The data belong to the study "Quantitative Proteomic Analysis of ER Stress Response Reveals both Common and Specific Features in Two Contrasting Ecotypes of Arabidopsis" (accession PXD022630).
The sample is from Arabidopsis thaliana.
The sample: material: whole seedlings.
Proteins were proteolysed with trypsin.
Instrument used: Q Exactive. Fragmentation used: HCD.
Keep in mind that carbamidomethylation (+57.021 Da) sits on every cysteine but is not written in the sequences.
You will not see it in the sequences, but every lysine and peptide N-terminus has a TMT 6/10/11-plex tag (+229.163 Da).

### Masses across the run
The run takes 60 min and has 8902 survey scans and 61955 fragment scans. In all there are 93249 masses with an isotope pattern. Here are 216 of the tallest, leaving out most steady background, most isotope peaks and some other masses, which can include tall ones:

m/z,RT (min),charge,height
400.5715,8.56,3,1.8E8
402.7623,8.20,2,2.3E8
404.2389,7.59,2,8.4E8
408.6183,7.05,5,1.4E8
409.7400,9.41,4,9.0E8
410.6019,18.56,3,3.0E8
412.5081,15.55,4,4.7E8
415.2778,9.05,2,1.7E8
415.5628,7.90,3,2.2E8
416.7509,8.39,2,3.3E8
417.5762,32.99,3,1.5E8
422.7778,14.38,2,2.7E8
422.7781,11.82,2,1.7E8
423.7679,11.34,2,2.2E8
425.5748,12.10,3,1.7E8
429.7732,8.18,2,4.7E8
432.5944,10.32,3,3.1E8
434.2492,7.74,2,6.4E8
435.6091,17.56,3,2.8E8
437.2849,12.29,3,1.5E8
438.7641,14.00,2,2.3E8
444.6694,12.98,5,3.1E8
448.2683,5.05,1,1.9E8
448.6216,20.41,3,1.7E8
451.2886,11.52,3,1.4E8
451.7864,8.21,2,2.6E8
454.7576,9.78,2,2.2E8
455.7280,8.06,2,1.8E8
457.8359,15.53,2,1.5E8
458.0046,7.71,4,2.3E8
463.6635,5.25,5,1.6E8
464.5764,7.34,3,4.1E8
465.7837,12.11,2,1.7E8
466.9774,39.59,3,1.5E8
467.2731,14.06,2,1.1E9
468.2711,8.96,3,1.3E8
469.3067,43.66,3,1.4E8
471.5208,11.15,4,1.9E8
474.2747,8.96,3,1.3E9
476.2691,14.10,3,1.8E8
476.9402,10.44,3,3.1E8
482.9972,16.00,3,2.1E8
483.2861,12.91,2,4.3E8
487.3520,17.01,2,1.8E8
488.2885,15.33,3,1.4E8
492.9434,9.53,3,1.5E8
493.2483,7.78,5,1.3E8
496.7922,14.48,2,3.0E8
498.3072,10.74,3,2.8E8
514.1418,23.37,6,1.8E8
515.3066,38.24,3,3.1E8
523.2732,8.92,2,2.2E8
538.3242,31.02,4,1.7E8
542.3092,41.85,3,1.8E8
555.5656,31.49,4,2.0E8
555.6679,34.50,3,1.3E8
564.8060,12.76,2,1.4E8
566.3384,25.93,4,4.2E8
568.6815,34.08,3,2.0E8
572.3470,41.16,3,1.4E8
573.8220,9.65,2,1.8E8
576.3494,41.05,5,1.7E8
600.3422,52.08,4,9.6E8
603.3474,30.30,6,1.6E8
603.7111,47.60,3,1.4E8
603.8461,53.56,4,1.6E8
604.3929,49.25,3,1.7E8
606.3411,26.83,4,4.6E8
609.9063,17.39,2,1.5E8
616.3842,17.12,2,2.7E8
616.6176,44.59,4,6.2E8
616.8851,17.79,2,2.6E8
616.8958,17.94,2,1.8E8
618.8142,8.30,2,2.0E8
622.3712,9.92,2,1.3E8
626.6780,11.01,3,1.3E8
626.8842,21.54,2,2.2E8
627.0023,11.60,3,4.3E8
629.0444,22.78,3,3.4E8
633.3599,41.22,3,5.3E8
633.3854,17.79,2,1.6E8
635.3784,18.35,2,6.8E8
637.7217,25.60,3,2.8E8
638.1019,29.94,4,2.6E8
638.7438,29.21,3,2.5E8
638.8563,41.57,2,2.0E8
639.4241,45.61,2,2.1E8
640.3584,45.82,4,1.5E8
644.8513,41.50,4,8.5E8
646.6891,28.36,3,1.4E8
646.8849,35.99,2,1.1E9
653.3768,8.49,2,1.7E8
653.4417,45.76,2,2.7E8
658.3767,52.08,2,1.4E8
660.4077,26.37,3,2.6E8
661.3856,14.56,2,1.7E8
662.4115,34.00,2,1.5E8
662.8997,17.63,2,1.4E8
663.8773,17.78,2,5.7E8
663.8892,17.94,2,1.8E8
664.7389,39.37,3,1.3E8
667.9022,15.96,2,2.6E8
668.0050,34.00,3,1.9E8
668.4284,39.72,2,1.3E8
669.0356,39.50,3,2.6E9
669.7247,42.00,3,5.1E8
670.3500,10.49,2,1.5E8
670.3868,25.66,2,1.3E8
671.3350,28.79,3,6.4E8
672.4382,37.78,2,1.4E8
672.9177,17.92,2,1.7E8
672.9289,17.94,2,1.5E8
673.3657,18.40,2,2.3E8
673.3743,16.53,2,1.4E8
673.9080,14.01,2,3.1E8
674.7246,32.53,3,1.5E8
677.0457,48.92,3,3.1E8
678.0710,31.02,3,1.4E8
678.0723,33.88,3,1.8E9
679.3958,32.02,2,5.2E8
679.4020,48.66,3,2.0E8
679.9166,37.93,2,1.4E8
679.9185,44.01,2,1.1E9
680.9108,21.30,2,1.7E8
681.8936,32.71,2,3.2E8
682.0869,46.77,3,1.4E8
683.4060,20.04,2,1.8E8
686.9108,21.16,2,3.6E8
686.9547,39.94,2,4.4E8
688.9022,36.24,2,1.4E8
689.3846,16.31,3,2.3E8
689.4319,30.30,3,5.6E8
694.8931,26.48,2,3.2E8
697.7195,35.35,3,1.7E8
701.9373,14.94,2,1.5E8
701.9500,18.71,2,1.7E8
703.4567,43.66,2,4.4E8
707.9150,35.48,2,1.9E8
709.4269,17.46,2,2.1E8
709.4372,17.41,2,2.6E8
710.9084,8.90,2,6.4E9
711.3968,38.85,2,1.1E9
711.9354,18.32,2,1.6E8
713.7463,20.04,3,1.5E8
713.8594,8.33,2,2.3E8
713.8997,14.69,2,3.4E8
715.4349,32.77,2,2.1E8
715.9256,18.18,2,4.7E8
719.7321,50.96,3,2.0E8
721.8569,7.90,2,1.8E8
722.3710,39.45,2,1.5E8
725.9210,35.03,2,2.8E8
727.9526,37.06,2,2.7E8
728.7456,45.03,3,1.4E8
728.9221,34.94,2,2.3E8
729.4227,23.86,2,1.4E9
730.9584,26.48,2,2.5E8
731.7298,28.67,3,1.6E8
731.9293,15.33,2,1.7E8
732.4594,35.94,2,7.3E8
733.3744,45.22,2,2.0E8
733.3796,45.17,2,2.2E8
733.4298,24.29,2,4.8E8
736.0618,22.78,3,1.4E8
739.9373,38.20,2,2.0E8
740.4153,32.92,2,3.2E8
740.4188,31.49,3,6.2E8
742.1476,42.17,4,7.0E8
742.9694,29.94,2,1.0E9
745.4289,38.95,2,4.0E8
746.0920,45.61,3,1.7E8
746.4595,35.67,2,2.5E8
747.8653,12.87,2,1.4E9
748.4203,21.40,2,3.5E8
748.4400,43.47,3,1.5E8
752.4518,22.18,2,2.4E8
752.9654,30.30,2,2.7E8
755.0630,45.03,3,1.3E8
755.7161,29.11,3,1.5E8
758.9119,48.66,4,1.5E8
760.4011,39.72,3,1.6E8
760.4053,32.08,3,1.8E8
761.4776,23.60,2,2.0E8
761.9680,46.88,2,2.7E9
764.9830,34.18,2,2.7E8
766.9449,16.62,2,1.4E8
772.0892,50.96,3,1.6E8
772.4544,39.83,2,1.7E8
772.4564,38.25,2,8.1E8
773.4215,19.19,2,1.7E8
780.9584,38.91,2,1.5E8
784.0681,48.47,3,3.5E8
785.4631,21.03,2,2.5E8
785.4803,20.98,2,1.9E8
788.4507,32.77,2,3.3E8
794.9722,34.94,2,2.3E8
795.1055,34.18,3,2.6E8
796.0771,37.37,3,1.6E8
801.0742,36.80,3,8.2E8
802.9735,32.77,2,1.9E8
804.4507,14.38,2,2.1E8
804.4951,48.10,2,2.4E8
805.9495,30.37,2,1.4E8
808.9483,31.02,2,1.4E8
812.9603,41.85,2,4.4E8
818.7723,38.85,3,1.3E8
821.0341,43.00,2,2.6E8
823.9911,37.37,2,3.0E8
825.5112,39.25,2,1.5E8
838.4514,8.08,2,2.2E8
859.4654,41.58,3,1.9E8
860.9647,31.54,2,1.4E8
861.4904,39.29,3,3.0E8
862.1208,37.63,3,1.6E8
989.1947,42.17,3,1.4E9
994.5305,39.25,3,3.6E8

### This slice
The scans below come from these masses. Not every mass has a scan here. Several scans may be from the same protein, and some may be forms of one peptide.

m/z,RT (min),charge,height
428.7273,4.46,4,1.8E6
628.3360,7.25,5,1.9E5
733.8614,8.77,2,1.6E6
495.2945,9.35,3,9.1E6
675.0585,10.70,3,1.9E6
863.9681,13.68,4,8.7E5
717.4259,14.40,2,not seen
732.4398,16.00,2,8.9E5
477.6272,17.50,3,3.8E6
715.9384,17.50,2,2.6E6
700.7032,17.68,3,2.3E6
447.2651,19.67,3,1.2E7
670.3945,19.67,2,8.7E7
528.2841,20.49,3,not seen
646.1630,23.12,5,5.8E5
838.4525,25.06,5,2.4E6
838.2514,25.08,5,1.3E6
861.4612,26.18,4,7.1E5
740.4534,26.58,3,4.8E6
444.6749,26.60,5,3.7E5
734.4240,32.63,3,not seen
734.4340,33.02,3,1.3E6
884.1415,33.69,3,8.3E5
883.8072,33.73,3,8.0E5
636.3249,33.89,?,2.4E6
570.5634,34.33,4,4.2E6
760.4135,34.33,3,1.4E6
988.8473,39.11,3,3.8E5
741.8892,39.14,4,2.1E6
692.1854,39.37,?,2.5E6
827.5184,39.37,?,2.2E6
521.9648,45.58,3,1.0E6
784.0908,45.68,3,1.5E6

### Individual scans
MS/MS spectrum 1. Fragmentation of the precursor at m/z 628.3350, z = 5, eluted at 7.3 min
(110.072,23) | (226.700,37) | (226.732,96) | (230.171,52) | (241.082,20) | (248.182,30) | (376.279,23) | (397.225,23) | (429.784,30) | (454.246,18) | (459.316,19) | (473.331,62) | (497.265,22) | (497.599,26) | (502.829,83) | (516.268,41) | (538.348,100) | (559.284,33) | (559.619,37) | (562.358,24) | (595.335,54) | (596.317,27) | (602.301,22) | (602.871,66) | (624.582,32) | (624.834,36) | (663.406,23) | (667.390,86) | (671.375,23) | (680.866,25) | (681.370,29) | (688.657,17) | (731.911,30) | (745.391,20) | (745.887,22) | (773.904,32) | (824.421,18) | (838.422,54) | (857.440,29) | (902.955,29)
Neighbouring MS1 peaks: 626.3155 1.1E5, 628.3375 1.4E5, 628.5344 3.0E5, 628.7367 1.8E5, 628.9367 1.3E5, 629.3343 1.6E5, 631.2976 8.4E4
Hits:
  RKDSEDGNEGEEEEASSKPK (prob. 90%)
Protein: Ankyrin-like protein (T18B16.120, O49673)
Assignments:
230.171 → tag ion
376.279 → y1
397.225 → b6 3+
429.784 → b3 2+
454.246 → b8 3+
459.316 → y4 2+
473.331 → y2
497.265 → b9 3+
497.599 → b9 3+ M+1
502.829 → y5 2+
516.268 → b10 3+
538.348 → y6 2+
559.284 → b11 3+
559.619 → b11 3+ M+1
595.335 → b6 2+
602.301 → b12 3+
602.871 → y7 2+
667.390 → y8 2+
680.866 → b8 2+
681.370 → b8 2+ M+1
731.911 → y9 2+
745.391 → b9 2+
745.887 → b9 2+ M+1
773.904 → b10 2+
838.422 → b11 2+
902.955 → b12 2+

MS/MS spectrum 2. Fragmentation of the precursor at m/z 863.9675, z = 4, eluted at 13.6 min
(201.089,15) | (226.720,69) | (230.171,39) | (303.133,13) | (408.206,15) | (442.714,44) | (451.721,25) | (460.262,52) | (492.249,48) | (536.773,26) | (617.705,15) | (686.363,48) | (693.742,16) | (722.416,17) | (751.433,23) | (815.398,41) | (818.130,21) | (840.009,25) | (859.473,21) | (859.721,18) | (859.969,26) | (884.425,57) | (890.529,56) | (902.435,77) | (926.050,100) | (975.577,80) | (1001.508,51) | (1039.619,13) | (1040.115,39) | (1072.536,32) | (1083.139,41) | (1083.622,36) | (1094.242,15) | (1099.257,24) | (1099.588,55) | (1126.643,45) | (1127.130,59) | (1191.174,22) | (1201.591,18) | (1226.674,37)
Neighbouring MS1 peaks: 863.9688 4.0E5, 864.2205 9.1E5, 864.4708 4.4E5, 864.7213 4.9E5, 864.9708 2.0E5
Hits:
  TEPEESVAESSQVATSNKEEEKK (prob. 90%)
Protein: Sec-independent protein translocase protein TATA, chloroplastic (TATA, Q9LKU2)
Assignments:
201.089 → AE internal
230.171 → tag ion
303.133 → SSQ internal
460.262 → b2
617.705 → y10 3+
686.363 → b4
722.416 → y13 3+
751.433 → y14 3+
815.398 → b5
818.130 → y16 3+
840.009 → y8 2+
859.473 → precursor-H2O 4+
859.721 → precursor-NH3 4+
859.969 → precursor-NH3 4+ M+1
884.425 → b6-H2O
890.529 → y9 2+
902.435 → b6
926.050 → y10 2+
975.577 → y11 2+
1001.508 → b7
1039.619 → y12 2+
1072.536 → b8
1083.139 → y13 2+
1126.643 → y14 2+
1127.130 → y14 2+ M+1
1191.174 → y15 2+
1201.591 → b9
1226.674 → y16 2+

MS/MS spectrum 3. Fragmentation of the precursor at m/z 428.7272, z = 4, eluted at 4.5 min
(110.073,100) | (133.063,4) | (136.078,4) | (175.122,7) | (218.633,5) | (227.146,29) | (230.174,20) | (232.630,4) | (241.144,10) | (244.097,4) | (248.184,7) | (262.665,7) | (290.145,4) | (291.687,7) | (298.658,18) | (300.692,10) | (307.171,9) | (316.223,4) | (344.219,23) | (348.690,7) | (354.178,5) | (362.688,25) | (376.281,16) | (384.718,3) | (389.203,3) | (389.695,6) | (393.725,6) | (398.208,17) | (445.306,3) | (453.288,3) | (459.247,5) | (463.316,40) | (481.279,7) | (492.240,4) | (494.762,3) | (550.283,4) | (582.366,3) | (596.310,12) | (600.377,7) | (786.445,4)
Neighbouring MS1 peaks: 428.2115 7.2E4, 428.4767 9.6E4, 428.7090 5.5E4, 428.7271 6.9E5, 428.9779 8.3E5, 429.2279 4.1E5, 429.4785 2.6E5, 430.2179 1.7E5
Hits:
  NHDQAMGEHSK (prob. 99%)
Protein: UTP:RNA uridylyltransferase 1 (URT1, O64642)
Assignments:
110.073 → immonium H
230.174 → tag ion
232.630 → b2-NH3 2+
241.144 → b2 2+
244.097 → DQ internal
290.145 → b3-NH3 2+
291.687 → y3-H2O 2+
298.658 → b3 2+
300.692 → y3 2+
316.223 → a1
344.219 → b1
354.178 → b4-NH3 2+
362.688 → b4 2+
376.281 → y1
384.718 → y5-H2O 2+
389.203 → b5-H2O 2+
389.695 → b5-NH3 2+
393.725 → y5 2+
398.208 → b5 2+
445.306 → y2-H2O
453.288 → a2
459.247 → y6 2+
463.316 → y2
481.279 → b2
492.240 → b7 2+
494.762 → y7 2+
550.283 → y8-NH3 2+
582.366 → y3-H2O
596.310 → b3
600.377 → y3
786.445 → y5

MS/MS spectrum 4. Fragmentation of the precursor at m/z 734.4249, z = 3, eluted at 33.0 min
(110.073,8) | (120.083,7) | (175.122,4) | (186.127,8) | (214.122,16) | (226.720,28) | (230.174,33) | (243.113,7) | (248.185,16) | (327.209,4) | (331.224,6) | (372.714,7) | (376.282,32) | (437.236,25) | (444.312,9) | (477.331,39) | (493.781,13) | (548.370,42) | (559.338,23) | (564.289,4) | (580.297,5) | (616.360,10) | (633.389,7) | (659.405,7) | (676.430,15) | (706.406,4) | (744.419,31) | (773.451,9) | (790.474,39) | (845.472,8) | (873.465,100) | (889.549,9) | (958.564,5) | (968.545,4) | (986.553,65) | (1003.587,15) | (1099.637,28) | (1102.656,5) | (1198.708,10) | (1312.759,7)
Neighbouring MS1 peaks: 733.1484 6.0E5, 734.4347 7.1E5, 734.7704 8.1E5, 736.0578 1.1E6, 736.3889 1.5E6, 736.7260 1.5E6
Hits:
  TIDGQELLVNVNQATK (prob. 90%)
Protein: RNA-binding motif protein 25 (RBM25, Q8VY15)
Assignments:
186.127 → VN-CO internal
214.122 → VN internal
230.174 → tag ion
243.113 → NQ internal
327.209 → LVN internal
331.224 → b1
376.282 → y1
444.312 → b2
477.331 → y2
493.781 → y7-NH3 2+
548.370 → y3
559.338 → b3
616.360 → b4
659.405 → y4-NH3
676.430 → y4
744.419 → b5
773.451 → y5-NH3
790.474 → y5
845.472 → a6
873.465 → b6
889.549 → y6
958.564 → a7
968.545 → b7-H2O
986.553 → b7
1003.587 → y7
1099.637 → b8
1102.656 → y8
1198.708 → b9
1312.759 → b10

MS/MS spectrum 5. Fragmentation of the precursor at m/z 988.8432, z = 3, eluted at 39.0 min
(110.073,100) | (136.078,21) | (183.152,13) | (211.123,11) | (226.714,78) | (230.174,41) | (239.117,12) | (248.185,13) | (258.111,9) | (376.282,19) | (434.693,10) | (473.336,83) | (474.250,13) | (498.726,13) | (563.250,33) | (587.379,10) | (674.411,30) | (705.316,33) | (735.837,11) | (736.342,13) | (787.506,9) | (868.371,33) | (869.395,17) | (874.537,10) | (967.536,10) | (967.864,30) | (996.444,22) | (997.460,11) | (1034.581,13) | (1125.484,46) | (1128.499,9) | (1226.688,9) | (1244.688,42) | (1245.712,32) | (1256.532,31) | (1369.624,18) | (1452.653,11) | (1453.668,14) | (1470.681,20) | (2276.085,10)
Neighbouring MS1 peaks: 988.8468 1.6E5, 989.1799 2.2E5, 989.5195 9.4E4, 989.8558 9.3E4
Hits:
  DECAYQEMITHLPLCSISNPK (prob. 99%)
Protein: Spermidine synthase 2 (SPDSYN2, O48661)
Assignments:
110.073 → immonium H
136.078 → immonium Y
211.123 → TH-CO internal
230.174 → tag ion
239.117 → TH internal
258.111 → QE internal
376.282 → y1
473.336 → y2
474.250 → b2
587.379 → y3
674.411 → y4
705.316 → b4
787.506 → y5
868.371 → b5
874.537 → y6
996.444 → b6
997.460 → b6 M+1
1034.581 → y7
1125.484 → b7
1226.688 → y9-H2O
1244.688 → y9
1245.712 → y9 M+1
1256.532 → b8
1369.624 → b9
1452.653 → b10-H2O
1453.668 → b10-NH3
1470.681 → b10

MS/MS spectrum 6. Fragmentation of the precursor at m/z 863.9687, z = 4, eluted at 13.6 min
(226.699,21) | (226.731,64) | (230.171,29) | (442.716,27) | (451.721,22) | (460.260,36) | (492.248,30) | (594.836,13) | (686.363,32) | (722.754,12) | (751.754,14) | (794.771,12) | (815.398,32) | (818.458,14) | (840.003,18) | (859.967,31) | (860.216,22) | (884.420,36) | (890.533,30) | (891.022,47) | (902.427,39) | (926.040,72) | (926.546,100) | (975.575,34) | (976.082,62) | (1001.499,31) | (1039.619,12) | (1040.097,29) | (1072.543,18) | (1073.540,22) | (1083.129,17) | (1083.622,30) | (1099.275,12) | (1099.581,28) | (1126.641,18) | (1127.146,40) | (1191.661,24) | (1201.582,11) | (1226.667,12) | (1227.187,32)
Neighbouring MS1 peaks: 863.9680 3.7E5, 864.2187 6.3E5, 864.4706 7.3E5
Same precursor as scan 2 and at about the same time. Shared peaks include that scan's y8 2+, y9 2+, y10 2+, y11 2+, y12 2+, y13 2+, y14 2+ and y16 2+.
Hits:
  TEPEESVAESSQVATSNKEEEKK (prob. 90%)
Protein: Sec-independent protein translocase protein TATA, chloroplastic (TATA, Q9LKU2)
Assignments:
230.171 → tag ion
460.260 → b2
686.363 → b4
815.398 → b5
840.003 → y8 2+
884.420 → b6-H2O
890.533 → y9 2+
891.022 → y9 2+ M+1
902.427 → b6
926.040 → y10 2+
926.546 → y10 2+ M+1
975.575 → y11 2+
976.082 → y11 2+ M+1
1001.499 → b7
1039.619 → y12 2+
1072.543 → b8
1073.540 → b8 M+1
1083.129 → y13 2+
1083.622 → y13 2+ M+1
1126.641 → y14 2+
1127.146 → y14 2+ M+1
1201.582 → b9
1226.667 → y16 2+
1227.187 → y16 2+ M+1

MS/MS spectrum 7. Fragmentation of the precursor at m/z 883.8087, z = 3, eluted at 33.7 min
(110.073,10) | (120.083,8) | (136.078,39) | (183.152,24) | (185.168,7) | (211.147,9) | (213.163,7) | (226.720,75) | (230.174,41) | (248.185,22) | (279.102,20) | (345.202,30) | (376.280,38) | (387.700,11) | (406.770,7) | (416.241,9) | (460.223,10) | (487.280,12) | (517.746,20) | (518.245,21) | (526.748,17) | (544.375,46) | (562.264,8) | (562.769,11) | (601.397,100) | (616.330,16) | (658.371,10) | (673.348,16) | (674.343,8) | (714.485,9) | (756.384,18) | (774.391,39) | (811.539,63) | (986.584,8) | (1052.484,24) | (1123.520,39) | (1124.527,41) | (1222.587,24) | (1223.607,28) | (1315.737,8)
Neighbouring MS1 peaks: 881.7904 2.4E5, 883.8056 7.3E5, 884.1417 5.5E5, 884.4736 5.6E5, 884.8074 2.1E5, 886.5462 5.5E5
Hits:
  N(deam)AAEGTYDAVIVDSSDPIGPAK (prob. 99%)
Protein: Spermidine synthase 2 (SPDSYN2, O48661)
Assignments:
136.078 → immonium Y
183.152 → PI-CO internal
185.168 → VI-CO internal
211.147 → PI internal
213.163 → VI internal
230.174 → tag ion
279.102 → YD internal
345.202 → b1
376.280 → y1
416.241 → b2
487.280 → b3
544.375 → y3
601.397 → y4
616.330 → b4
673.348 → b5
674.343 → b5 M+1
714.485 → y5
756.384 → b6-H2O
774.391 → b6
811.539 → y6
1052.484 → b8
1123.520 → b9
1124.527 → b9 M+1
1222.587 → b10
1223.607 → b10 M+1

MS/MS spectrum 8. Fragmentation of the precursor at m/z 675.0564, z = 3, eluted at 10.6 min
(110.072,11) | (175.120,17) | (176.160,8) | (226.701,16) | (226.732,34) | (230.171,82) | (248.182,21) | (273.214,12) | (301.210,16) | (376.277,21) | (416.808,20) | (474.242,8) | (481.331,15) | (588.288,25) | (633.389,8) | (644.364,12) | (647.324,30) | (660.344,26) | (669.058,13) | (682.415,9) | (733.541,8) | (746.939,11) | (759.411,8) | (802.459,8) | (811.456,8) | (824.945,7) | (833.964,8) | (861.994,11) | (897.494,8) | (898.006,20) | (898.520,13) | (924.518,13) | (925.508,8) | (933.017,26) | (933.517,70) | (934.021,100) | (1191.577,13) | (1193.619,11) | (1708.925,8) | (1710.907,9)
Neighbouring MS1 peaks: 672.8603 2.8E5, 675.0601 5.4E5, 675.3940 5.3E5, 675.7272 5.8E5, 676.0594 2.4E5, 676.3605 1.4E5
Hits:
  ATEEVSSEEVKK (prob. 90%)
Protein: YTH domain-containing protein ECT4 (ECT4, A0A1P8AS03)
Assignments:
230.171 → tag ion
273.214 → a1
301.210 → b1
376.277 → y1
416.808 → y3 2+
481.331 → y4 2+
660.344 → b4
669.058 → precursor-H2O 3+
682.415 → y8 2+
733.541 → y2
746.939 → y9 2+
759.411 → b5
802.459 → y10-H2O 2+
811.456 → y10 2+
861.994 → y11 2+
1191.577 → b9

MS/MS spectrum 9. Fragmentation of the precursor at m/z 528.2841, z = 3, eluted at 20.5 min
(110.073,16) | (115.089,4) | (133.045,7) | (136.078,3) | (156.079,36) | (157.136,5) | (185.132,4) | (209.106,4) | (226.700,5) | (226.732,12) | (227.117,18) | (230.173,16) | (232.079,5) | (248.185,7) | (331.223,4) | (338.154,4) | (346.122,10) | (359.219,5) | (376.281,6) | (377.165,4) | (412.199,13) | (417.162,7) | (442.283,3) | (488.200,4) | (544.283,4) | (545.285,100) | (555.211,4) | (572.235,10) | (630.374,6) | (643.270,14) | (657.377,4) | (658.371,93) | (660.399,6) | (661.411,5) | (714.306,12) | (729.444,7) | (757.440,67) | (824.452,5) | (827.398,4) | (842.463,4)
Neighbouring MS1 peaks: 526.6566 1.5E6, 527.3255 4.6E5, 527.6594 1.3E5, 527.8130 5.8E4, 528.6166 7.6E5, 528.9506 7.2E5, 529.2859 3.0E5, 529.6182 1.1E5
Hits: unassigned

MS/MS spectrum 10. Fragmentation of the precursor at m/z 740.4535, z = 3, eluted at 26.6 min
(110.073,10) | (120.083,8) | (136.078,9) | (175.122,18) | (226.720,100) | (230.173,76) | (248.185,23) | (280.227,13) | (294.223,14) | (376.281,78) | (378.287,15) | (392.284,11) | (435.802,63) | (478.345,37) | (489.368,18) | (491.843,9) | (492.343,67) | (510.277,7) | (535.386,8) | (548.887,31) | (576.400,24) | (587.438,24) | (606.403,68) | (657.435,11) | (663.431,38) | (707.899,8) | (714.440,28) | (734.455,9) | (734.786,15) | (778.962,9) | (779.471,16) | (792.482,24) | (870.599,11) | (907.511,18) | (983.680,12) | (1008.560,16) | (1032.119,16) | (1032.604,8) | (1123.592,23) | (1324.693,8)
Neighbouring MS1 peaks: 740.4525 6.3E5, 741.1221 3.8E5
Hits:
  KPVSLIDTDESSIK (prob. 99%)
Protein: Spermidine synthase 2 (SPDSYN2, O48661)
Assignments:
230.173 → tag ion
294.223 → b1 2+
376.281 → y1
392.284 → b3 2+
435.802 → b4 2+
489.368 → y2
492.343 → b5 2+
548.887 → b6 2+
576.400 → y3
587.438 → b1
606.403 → b7 2+
663.431 → y4
714.440 → b9 2+
734.455 → precursor-H2O 3+
734.786 → precursor-NH3 3+
778.962 → b10 2+
779.471 → b10 2+ M+1
792.482 → y5
870.599 → b4
907.511 → y6
983.680 → b5
1008.560 → y7
1123.592 → y8

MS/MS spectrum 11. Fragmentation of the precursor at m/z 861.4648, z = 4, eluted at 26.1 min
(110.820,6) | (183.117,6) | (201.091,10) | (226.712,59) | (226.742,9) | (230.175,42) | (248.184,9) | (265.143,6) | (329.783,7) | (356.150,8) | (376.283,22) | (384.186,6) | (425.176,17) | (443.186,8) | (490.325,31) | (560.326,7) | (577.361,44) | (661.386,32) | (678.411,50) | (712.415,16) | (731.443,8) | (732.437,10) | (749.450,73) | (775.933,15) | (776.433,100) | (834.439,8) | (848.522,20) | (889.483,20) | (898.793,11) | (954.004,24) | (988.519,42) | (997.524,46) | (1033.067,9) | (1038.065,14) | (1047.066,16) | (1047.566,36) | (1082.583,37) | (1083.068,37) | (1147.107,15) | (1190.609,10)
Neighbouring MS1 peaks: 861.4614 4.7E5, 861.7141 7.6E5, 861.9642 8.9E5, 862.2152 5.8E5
Hits:
  EFESELKTEPEESVAESSQVATSNK (prob. 99%)
Protein: Sec-independent protein translocase protein TATA, chloroplastic (TATA, Q9LKU2)
Assignments:
201.091 → AE internal
230.175 → tag ion
356.150 → EPE internal
376.283 → y1
443.186 → PEES internal
490.325 → y2
577.361 → y3
661.386 → b7 2+
678.411 → y4
731.443 → y5-H2O
749.450 → y5
776.433 → b9 2+
848.522 → y6
889.483 → b11 2+
954.004 → b12 2+
988.519 → b13-H2O 2+
997.524 → b13 2+
1038.065 → b14-H2O 2+
1047.066 → b14 2+
1047.566 → b14 2+ M+1
1082.583 → b15 2+
1083.068 → b15 2+ M+1
1147.107 → b16 2+
1190.609 → b17 2+

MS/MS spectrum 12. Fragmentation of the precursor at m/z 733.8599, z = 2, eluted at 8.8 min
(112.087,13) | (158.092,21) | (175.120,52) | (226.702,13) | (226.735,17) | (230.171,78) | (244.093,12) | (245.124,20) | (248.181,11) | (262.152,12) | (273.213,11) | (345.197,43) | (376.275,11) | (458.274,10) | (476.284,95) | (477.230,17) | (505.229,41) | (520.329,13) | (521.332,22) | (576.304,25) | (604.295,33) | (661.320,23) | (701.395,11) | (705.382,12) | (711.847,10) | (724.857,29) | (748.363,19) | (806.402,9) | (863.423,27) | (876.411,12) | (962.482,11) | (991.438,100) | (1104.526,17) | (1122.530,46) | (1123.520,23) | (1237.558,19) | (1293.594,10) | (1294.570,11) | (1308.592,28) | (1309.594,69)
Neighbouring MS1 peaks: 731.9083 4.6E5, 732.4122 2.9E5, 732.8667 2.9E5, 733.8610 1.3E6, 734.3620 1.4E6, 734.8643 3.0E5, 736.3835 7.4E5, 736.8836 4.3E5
Hits:
  DCVGSQDLTSR (prob. 90%)
Protein: Ribonuclease 2 (RNS2, P42814)
Assignments:
112.087 → immonium R-NH3
158.092 → y1-NH3
175.120 → y1
230.171 → tag ion
244.093 → QD internal
245.124 → y2-NH3
262.152 → y2
345.197 → b1
458.274 → y4-H2O
476.284 → y4
477.230 → a2
505.229 → b2
576.304 → a3
604.295 → b3
661.320 → b4
724.857 → precursor-H2O 2+
806.402 → y7
863.423 → y8
876.411 → b6
991.438 → b7
1104.526 → b8
1122.530 → y10
1123.520 → y10 M+1

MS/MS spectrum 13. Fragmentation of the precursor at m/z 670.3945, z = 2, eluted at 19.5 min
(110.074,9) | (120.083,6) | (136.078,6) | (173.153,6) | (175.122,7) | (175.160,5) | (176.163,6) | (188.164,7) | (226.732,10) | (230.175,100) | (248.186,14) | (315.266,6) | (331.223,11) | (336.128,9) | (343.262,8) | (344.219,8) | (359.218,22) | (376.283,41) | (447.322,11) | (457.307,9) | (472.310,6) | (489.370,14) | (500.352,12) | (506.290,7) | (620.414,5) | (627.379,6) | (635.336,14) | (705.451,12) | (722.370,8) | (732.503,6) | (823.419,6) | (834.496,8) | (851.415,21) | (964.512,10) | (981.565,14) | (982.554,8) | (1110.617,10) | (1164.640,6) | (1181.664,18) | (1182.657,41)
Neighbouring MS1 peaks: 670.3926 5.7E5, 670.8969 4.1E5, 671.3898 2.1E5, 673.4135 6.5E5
Hits:
  EFESELK (prob. 99%)
Protein: Sec-independent protein translocase protein TATA, chloroplastic (TATA, Q9LKU2)
Assignments:
120.083 → immonium F
230.175 → tag ion
331.223 → a1
344.219 → y4-H2O 2+
359.218 → b1
376.283 → y1
489.370 → y2
506.290 → b2
635.336 → b3
705.451 → y4
722.370 → b4
823.419 → a5
834.496 → y5
851.415 → b5
964.512 → b6
981.565 → y6
982.554 → y6 M+1

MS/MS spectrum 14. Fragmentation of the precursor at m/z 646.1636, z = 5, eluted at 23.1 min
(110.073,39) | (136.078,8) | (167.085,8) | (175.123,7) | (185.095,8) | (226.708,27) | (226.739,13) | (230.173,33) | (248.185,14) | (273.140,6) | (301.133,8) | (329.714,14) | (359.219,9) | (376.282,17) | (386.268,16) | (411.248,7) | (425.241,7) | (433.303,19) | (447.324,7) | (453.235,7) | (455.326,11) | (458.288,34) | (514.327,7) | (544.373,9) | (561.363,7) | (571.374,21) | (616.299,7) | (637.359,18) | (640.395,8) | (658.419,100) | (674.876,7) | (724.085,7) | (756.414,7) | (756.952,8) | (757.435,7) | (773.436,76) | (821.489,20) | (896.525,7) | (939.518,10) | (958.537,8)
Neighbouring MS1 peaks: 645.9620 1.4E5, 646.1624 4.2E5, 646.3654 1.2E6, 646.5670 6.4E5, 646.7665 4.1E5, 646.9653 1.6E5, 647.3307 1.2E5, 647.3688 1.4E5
Hits:
  EVISDPSTPKPNTEPFAHYPQGK (prob. 99%)
Protein: AMP deaminase (AMPD, O80452)
Assignments:
110.073 → immonium H
136.078 → immonium Y
167.085 → PS-H2O internal
185.095 → PS internal
230.173 → tag ion
273.140 → HY-CO internal
301.133 → HY internal
329.714 → y4 2+
359.219 → b1
376.282 → y1
411.248 → y5 2+
425.241 → y9 3+
433.303 → y2
453.235 → PFAH internal
455.326 → PK internal
458.288 → b2
561.363 → y3
571.374 → b3
616.299 → PFAHY internal
637.359 → y9 2+
640.395 → b4-H2O
658.419 → b4
756.952 → b10 2+
757.435 → y16 3+
773.436 → b5
821.489 → y5
896.525 → PKPNTE internal
939.518 → b7-H2O
958.537 → y6

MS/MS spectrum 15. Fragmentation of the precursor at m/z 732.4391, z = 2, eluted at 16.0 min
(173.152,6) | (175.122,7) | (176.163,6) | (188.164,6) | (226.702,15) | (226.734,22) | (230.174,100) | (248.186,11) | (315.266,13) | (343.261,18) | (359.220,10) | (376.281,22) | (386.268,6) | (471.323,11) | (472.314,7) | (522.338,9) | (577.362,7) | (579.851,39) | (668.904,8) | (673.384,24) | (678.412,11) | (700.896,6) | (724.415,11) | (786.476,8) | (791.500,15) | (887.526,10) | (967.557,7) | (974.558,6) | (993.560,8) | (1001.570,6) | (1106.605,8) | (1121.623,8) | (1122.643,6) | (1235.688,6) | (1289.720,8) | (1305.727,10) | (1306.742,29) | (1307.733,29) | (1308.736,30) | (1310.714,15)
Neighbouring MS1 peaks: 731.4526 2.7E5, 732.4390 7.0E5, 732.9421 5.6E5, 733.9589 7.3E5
Hits:
  LQSDLTSNK (prob. 99%)
Protein: Lysine-specific demethylase JMJ14 (JMJ14, Q8GUI6)
Assignments:
230.174 → tag ion
315.266 → a1
343.261 → b1
376.281 → y1
471.323 → b2
472.314 → y2-H2O
577.362 → y3
673.384 → b4
678.412 → y4
786.476 → b5
791.500 → y5
887.526 → b6
974.558 → b7
993.560 → y7
1121.623 → y8
1122.643 → y8 M+1

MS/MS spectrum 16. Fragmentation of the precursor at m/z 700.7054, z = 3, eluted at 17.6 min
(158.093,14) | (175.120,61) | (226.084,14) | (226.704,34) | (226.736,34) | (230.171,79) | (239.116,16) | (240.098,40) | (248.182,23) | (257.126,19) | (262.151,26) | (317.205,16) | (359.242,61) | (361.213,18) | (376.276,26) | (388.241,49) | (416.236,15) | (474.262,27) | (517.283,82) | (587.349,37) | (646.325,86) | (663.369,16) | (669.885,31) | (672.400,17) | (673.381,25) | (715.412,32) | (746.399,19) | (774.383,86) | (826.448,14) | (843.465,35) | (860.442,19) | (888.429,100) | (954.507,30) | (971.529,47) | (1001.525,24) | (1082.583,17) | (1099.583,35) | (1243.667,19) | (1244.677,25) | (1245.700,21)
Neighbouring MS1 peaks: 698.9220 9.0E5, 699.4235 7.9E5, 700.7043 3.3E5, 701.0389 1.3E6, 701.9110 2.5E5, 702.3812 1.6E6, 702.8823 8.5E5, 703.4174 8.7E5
Hits:
  SAEEQNLQQQQLDALR (prob. 99%)
Protein: RNA-binding motif protein 25 (RBM25, Q8VY15)
Assignments:
158.093 → y1-NH3
175.120 → y1
230.171 → tag ion
257.126 → QQ internal
317.205 → b1
359.242 → y3
388.241 → b2
474.262 → y4
517.283 → b3
587.349 → y5
646.325 → b4
715.412 → y6
746.399 → a5
774.383 → b5
826.448 → y7-NH3
843.465 → y7
860.442 → a6
888.429 → b6
954.507 → y8-NH3
971.529 → y8
1001.525 → b7
1099.583 → y9

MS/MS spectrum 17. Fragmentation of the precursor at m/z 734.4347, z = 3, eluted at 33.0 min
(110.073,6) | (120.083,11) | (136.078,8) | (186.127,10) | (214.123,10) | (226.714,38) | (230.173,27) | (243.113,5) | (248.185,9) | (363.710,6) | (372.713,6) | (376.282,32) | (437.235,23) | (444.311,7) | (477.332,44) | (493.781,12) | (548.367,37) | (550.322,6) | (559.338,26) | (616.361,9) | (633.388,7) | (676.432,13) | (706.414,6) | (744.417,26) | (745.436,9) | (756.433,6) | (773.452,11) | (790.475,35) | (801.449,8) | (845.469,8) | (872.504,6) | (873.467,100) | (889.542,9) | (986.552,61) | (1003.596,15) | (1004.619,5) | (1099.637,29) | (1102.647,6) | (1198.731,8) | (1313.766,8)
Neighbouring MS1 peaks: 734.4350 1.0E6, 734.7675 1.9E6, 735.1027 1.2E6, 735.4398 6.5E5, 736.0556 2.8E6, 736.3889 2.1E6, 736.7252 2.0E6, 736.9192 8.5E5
The same precursor as scan 4 and at about the same time. The peaks in common include scan 4's y1, y2, y3, y4, y5, y6, y7 and y8.
Hits:
  TIDGQELLVNVNQATK (prob. 99%)
Protein: RNA-binding motif protein 25 (RBM25, Q8VY15)
Assignments:
186.127 → VN-CO internal
214.123 → VN internal
230.173 → tag ion
243.113 → NQ internal
376.282 → y1
444.311 → b2
477.332 → y2
493.781 → y7-NH3 2+
548.367 → y3
559.338 → b3
616.361 → b4
676.432 → y4
744.417 → b5
773.452 → y5-NH3
790.475 → y5
845.469 → a6
873.467 → b6
889.542 → y6
986.552 → b7
1003.596 → y7
1099.637 → b8
1102.647 → y8

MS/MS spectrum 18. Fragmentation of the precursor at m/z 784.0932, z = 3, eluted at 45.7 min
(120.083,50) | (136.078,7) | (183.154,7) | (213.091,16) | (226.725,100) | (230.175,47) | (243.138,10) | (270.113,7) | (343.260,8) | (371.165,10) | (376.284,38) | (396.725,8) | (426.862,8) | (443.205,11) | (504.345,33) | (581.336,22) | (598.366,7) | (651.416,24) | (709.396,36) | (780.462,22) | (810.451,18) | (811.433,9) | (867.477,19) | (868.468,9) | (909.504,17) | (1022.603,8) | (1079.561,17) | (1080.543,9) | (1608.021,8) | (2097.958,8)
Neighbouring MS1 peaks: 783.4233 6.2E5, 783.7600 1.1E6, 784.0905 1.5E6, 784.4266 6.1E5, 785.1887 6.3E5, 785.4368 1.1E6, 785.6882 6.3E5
Hits:
  FGFQTGPDFTLEEFQK with an M+1 precursor (prob. 99%)
Protein: Lysine-specific demethylase JMJ14 (JMJ14, Q8GUI6)
Assignments:
120.083 → immonium F
213.091 → PD internal
230.175 → tag ion
243.138 → LE internal
270.113 → GPD internal
371.165 → TGPD internal
376.284 → y1
504.345 → y2
581.336 → b3
651.416 → y3
709.396 → b4
780.462 → y4
810.451 → b5
867.477 → b6
868.468 → b6 M+1
909.504 → y5
1022.603 → y6
1079.561 → b8

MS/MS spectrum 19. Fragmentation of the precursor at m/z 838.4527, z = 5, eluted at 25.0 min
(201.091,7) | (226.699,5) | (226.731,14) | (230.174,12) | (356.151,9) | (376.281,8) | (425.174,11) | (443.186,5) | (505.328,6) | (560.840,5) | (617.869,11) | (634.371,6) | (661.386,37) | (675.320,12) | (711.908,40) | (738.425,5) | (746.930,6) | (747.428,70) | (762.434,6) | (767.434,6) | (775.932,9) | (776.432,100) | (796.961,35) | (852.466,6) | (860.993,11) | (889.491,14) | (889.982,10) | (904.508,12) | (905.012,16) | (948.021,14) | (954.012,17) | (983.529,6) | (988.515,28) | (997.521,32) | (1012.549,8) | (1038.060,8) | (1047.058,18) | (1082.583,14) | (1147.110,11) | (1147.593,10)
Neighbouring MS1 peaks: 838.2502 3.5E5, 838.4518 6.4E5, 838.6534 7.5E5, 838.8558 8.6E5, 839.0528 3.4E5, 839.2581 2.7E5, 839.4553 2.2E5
Hits:
  EFESELKTEPEESVAESSQVATSNKEEEK with an M+1 precursor (prob. 99%)
Protein: Sec-independent protein translocase protein TATA, chloroplastic (TATA, Q9LKU2)
Assignments:
201.091 → AE internal
230.174 → tag ion
356.151 → EPE internal
376.281 → y1
443.186 → PEES internal
505.328 → y2
560.840 → y5 2+
617.869 → y6 2+
634.371 → y3
661.386 → b7 2+
711.908 → b8 2+
738.425 → y9-H2O 2+
747.428 → y9 2+
767.434 → b9-H2O 2+
776.432 → b9 2+
796.961 → y10 2+
852.466 → y11-NH3 2+
860.993 → y11 2+
889.491 → b11 2+
889.982 → b11 2+ M+1
904.508 → y12 2+
905.012 → y12 2+ M+1
948.021 → y13 2+
954.012 → b12 2+
988.515 → b13-H2O 2+
997.521 → b13 2+
1012.549 → y14 2+
1038.060 → b14-H2O 2+
1047.058 → b14 2+
1082.583 → b15 2+
1147.110 → b16 2+
1147.593 → b16 2+ M+1

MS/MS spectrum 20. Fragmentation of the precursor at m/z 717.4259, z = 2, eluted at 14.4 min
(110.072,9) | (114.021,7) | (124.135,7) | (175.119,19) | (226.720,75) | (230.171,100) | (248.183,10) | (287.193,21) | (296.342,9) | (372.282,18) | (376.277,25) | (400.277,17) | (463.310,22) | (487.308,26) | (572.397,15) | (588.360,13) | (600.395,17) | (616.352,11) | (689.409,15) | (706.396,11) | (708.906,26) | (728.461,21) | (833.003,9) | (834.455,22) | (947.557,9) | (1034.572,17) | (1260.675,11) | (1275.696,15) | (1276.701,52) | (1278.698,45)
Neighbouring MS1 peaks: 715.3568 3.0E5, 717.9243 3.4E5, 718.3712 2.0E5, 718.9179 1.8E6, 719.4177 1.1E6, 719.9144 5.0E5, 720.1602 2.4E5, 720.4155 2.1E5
Hits:
  GLSIQNESK (prob. 99%)
Protein: UTP:RNA uridylyltransferase 1 (URT1, O64642)
Assignments:
230.171 → tag ion
287.193 → b1
372.282 → a2
376.277 → y1
400.277 → b2
463.310 → y2
487.308 → b3
572.397 → a4
600.395 → b4
706.396 → y4
708.906 → precursor-NH3 2+
834.455 → y5
1034.572 → y7

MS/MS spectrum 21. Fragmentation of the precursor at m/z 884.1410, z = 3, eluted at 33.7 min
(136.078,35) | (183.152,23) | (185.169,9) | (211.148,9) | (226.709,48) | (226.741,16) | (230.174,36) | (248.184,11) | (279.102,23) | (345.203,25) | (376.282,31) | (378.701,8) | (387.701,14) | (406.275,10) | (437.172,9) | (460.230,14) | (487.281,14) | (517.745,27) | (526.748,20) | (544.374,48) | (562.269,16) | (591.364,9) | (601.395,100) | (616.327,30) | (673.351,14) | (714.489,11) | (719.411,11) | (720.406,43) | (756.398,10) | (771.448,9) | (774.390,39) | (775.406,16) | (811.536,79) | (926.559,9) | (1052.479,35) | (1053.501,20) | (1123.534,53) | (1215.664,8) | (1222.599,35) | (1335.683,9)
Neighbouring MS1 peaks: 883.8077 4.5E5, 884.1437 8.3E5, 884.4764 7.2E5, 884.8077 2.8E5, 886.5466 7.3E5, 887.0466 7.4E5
Hits:
  N(deam)AAEGTYDAVIVDSSDPIGPAK with an M+1 precursor (prob. 90%)
Protein: Spermidine synthase 2 (SPDSYN2, O48661)
Assignments:
136.078 → immonium Y
183.152 → PI-CO internal
211.148 → PI internal
230.174 → tag ion
279.102 → YD internal
345.203 → b1
376.282 → y1
406.275 → y6 2+
437.172 → GTYD internal
487.281 → b3
544.374 → y3
601.395 → y4
616.327 → b4
673.351 → b5
714.489 → y5
756.398 → b6-H2O
774.390 → b6
775.406 → b6 M+1
811.536 → y6
926.559 → y7
1052.479 → b8
1123.534 → b9
1215.664 → y10
1222.599 → b10
1335.683 → b11

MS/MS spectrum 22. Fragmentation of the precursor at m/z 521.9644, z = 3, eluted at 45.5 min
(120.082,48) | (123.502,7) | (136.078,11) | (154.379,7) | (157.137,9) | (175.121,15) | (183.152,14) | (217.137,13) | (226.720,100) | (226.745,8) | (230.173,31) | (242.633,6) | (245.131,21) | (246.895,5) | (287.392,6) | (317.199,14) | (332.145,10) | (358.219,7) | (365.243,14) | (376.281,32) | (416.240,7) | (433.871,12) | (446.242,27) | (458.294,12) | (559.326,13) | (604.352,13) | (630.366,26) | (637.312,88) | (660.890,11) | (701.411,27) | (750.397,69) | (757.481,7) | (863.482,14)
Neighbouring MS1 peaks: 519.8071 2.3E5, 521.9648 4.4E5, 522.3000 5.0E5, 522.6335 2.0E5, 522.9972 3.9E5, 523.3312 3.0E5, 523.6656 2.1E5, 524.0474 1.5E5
Hits:
  YEDLLAAIEAAR (prob. 99%)
Protein: Thioredoxin domain-containing protein (C24_LOCUS22308, A0A5S9Y4N2)
Assignments:
136.078 → immonium Y
175.121 → y1
230.173 → tag ion
317.199 → y3
365.243 → a1
446.242 → y4
559.326 → y5
630.366 → y6
637.312 → b3
701.411 → y7
750.397 → b4
863.482 → b5

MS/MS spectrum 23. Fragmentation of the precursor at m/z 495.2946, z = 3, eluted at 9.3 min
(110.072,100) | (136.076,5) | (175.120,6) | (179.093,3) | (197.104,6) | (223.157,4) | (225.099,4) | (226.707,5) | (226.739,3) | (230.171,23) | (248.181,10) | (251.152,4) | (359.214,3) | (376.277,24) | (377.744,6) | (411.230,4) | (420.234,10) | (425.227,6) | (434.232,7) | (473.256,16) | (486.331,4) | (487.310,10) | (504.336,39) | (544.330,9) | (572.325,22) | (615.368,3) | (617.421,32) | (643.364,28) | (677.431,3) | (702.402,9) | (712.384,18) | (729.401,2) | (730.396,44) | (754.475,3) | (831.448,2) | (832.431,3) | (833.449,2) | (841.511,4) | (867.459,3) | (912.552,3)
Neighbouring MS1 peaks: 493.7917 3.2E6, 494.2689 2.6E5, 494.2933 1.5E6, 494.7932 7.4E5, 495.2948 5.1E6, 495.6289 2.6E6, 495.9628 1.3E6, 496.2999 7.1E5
Hits:
  ENVASHLQK (prob. 90%)
Protein: Two-component response regulator ARR1 (ARR1, Q940D0) (or a close relative)
Assignments:
110.072 → immonium H
197.104 → SH-CO internal
223.157 → HL-CO internal
225.099 → SH internal
230.171 → tag ion
251.152 → HL internal
359.214 → b1
376.277 → y1
377.744 → y4 2+
425.227 → b6-H2O 2+
434.232 → b6 2+
473.256 → b2
486.331 → y2-H2O
487.310 → y2-NH3
504.336 → y2
544.330 → a3
572.325 → b3
615.368 → a4
617.421 → y3
643.364 → b4
702.402 → a5
712.384 → b5-H2O
730.396 → b5
754.475 → y4
841.511 → y5
867.459 → b6
912.552 → y6

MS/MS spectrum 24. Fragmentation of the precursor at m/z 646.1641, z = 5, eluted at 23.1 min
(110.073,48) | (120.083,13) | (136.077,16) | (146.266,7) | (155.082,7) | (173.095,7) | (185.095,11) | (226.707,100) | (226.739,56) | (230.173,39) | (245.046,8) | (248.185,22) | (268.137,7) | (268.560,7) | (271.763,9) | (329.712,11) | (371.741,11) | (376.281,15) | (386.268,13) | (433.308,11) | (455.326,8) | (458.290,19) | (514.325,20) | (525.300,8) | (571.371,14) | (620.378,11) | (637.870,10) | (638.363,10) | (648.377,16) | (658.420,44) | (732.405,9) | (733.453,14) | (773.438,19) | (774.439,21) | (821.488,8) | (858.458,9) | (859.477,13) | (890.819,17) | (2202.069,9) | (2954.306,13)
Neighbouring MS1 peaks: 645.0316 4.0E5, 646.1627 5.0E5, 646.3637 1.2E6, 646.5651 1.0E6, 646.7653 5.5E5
The same precursor as scan 14 and at about the same time. Recurring here: that scan's b2, b3, b4, b5, y1, y2, y4 2+ and y5.
Hits:
  EVISDPSTPKPNTEPFAHYPQGK (prob. 90%)
Protein: AMP deaminase (AMPD, O80452)
Assignments:
110.073 → immonium H
120.083 → immonium F
136.077 → immonium Y
230.173 → tag ion
329.712 → y4 2+
376.281 → y1
433.308 → y2
458.290 → b2
571.371 → b3
658.420 → b4
773.438 → b5
821.488 → y5

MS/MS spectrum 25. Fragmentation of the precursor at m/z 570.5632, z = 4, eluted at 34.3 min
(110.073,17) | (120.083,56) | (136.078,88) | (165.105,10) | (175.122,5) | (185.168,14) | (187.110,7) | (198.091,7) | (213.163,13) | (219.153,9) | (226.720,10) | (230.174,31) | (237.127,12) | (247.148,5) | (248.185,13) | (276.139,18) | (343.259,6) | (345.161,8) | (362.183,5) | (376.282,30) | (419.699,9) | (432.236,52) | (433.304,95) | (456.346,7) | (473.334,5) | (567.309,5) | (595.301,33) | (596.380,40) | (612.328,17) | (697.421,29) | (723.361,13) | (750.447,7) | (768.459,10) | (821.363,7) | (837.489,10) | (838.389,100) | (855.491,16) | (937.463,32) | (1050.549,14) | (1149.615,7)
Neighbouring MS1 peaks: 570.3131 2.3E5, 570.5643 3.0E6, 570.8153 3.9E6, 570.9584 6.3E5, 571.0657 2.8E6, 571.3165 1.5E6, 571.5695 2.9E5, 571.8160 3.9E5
Hits:
  SDYQDVIVFQSATYGK (prob. 99%)
Protein: Spermidine synthase 2 (SPDSYN2, O48661) (or a close relative)
Assignments:
120.083 → immonium F
136.078 → immonium Y
185.168 → VI-CO internal
213.163 → VI internal
219.153 → VF-CO internal
230.174 → tag ion
247.148 → VF internal
276.139 → FQ internal
376.282 → y1
432.236 → b2
433.304 → y2
567.309 → a3
595.301 → b3
697.421 → y4
723.361 → b4
750.447 → y5-H2O
768.459 → y5
821.363 → b5-NH3
837.489 → y6-H2O
838.389 → b5
855.491 → y6
937.463 → b6
1050.549 → b7
1149.615 → b8

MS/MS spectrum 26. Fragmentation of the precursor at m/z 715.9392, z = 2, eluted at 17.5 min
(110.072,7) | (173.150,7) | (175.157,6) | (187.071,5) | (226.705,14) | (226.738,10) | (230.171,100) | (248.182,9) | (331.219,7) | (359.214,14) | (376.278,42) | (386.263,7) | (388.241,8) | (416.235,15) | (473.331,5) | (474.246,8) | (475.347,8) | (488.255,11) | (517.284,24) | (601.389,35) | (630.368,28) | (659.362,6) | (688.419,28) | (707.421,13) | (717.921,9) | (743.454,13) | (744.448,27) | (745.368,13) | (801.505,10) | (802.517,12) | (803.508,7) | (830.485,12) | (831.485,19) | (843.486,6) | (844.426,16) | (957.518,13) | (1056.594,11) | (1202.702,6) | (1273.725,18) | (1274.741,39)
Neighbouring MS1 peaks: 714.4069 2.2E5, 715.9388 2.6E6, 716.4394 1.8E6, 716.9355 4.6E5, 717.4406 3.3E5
Hits:
  GETIISPGAK (prob. 99%)
Protein: Protein IN CHLOROPLAST ATPASE BIOGENESIS, chloroplastic (PAB, Q94JY0)
Assignments:
230.171 → tag ion
376.278 → y1
388.241 → a2
416.235 → b2
517.284 → b3
601.389 → y4
630.368 → b4
688.419 → y5
707.421 → precursor-NH3 2+
743.454 → b5
801.505 → y6
830.485 → b6
Looks chimeric with: EEAGEVIVK, charge 2, m/z 716.43; its peaks: y2 475.347, b2 488.255, b5 745.368, b6 844.426, b7 957.518, b8 1056.594

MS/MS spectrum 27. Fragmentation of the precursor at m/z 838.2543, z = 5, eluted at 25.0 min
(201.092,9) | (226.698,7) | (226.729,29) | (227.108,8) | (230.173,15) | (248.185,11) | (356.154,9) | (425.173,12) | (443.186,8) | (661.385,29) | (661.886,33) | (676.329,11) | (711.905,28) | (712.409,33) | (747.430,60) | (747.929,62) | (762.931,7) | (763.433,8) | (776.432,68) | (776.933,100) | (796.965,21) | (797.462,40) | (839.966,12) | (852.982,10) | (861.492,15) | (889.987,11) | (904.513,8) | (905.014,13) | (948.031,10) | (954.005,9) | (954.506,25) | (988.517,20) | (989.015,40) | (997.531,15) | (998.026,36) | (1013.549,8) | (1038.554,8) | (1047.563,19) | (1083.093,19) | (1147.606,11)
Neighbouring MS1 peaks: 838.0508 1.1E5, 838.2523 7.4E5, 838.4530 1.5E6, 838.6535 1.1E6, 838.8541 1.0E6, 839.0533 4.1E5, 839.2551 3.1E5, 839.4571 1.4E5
Relative to scan 11, the neutral mass is about 744.41 Da heavier. Recurring here: scan 11's b7 2+, b9 2+, b12 2+ and b13 2+.
Hits:
  EFESELKTEPEESVAESSQVATSNKEEEK (prob. 90%)
Protein: Sec-independent protein translocase protein TATA, chloroplastic (TATA, Q9LKU2)
Assignments:
230.173 → tag ion
356.154 → EPE internal
443.186 → PEES internal
661.385 → b7 2+
661.886 → b7 2+ M+1
711.905 → b8 2+
712.409 → b8 2+ M+1
747.430 → y9 2+
747.929 → y9 2+ M+1
763.433 → y4
776.432 → b9 2+
776.933 → b9 2+ M+1
796.965 → y10 2+
797.462 → y10 2+ M+1
904.513 → y12 2+
905.014 → y12 2+ M+1
948.031 → y13 2+
954.005 → b12 2+
988.517 → b13-H2O 2+
989.015 → b13-NH3 2+
997.531 → b13 2+
1038.554 → b14-NH3 2+
1047.563 → precursor 4+

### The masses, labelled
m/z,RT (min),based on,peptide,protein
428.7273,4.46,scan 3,NHDQAMGEHSK,URT1
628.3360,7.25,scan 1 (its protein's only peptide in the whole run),RKDSEDGNEGEEEEASSKPK,T18B16.120 (rests on one peptide)
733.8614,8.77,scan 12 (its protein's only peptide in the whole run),DCVGSQDLTSR,RNS2 (rests on one peptide)
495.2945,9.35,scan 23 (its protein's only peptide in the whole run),ENVASHLQK,ARR1 (or a close relative) (rests on one peptide)
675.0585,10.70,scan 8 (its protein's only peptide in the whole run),ATEEVSSEEVKK,ECT4 (rests on one peptide)
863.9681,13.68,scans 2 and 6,TEPEESVAESSQVATSNKEEEKK,TATA
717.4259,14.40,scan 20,GLSIQNESK,URT1
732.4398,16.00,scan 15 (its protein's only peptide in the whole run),LQSDLTSNK,JMJ14 (rests on one peptide)
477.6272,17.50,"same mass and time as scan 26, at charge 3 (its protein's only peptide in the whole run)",GETIISPGAK,PAB (rests on one peptide)
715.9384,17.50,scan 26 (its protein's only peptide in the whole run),GETIISPGAK,PAB (rests on one peptide)
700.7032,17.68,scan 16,SAEEQNLQQQQLDALR,RBM25
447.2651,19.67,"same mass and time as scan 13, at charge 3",EFESELK,TATA
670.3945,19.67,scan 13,EFESELK,TATA
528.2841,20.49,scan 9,unknown,-
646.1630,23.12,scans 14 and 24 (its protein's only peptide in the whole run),EVISDPSTPKPNTEPFAHYPQGK,AMPD (rests on one peptide)
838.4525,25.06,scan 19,EFESELKTEPEESVAESSQVATSNKEEEK with an M+1 precursor,TATA
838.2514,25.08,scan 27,EFESELKTEPEESVAESSQVATSNKEEEK,TATA
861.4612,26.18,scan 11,EFESELKTEPEESVAESSQVATSNK,TATA
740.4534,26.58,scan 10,KPVSLIDTDESSIK,SPDSYN2
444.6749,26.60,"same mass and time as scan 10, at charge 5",KPVSLIDTDESSIK,SPDSYN2
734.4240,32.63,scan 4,TIDGQELLVNVNQATK,RBM25
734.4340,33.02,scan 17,TIDGQELLVNVNQATK,RBM25
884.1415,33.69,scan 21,N(deam)AAEGTYDAVIVDSSDPIGPAK with an M+1 precursor,SPDSYN2
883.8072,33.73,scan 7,N(deam)AAEGTYDAVIVDSSDPIGPAK,SPDSYN2
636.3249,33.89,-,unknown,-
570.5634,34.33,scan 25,SDYQDVIVFQSATYGK,SPDSYN2 (or a close relative)
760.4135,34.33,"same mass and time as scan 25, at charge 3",SDYQDVIVFQSATYGK,SPDSYN2 (or a close relative)
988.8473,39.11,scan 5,DECAYQEMITHLPLCSISNPK,SPDSYN2
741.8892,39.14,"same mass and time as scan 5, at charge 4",DECAYQEMITHLPLCSISNPK,SPDSYN2
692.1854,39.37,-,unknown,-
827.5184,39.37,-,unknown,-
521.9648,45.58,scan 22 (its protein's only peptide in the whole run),YEDLLAAIEAAR,Thioredoxin domain-containing protein (A0A5S9Y4N2) (rests on one peptide)
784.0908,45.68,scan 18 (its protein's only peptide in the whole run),FGFQTGPDFTLEEFQK with an M+1 precursor,JMJ14 (rests on one peptide)

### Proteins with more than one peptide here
- Scans 2, 6, 11, 13, 19 and 27: 4 peptides of Sec-independent protein translocase protein TATA, chloroplastic (TATA, Q9LKU2). These scans cover residues 107-136 of its 147 residues.
- Scans 3 and 20: 2 peptides of UTP:RNA uridylyltransferase 1 (URT1, O64642). These scans cover residues 268-278 and 295-303 of its 764 residues.
- Scans 4, 16 and 17: 2 peptides of RNA-binding motif protein 25 (RBM25, Q8VY15). These scans cover residues 268-283 and 566-581 of its 899 residues.
- Scans 5, 7, 10, 21 and 25: 4 peptides of Spermidine synthase 2 (SPDSYN2, O48661). These scans cover residues 77-92, 106-126, 193-214 and 295-308 of its 340 residues. 1 of the peptides could also come from a close relative.
- Scans 15 and 18: 2 peptides of Lysine-specific demethylase JMJ14 (JMJ14, Q8GUI6). These scans cover residues 169-184 and 635-643 of its 954 residues.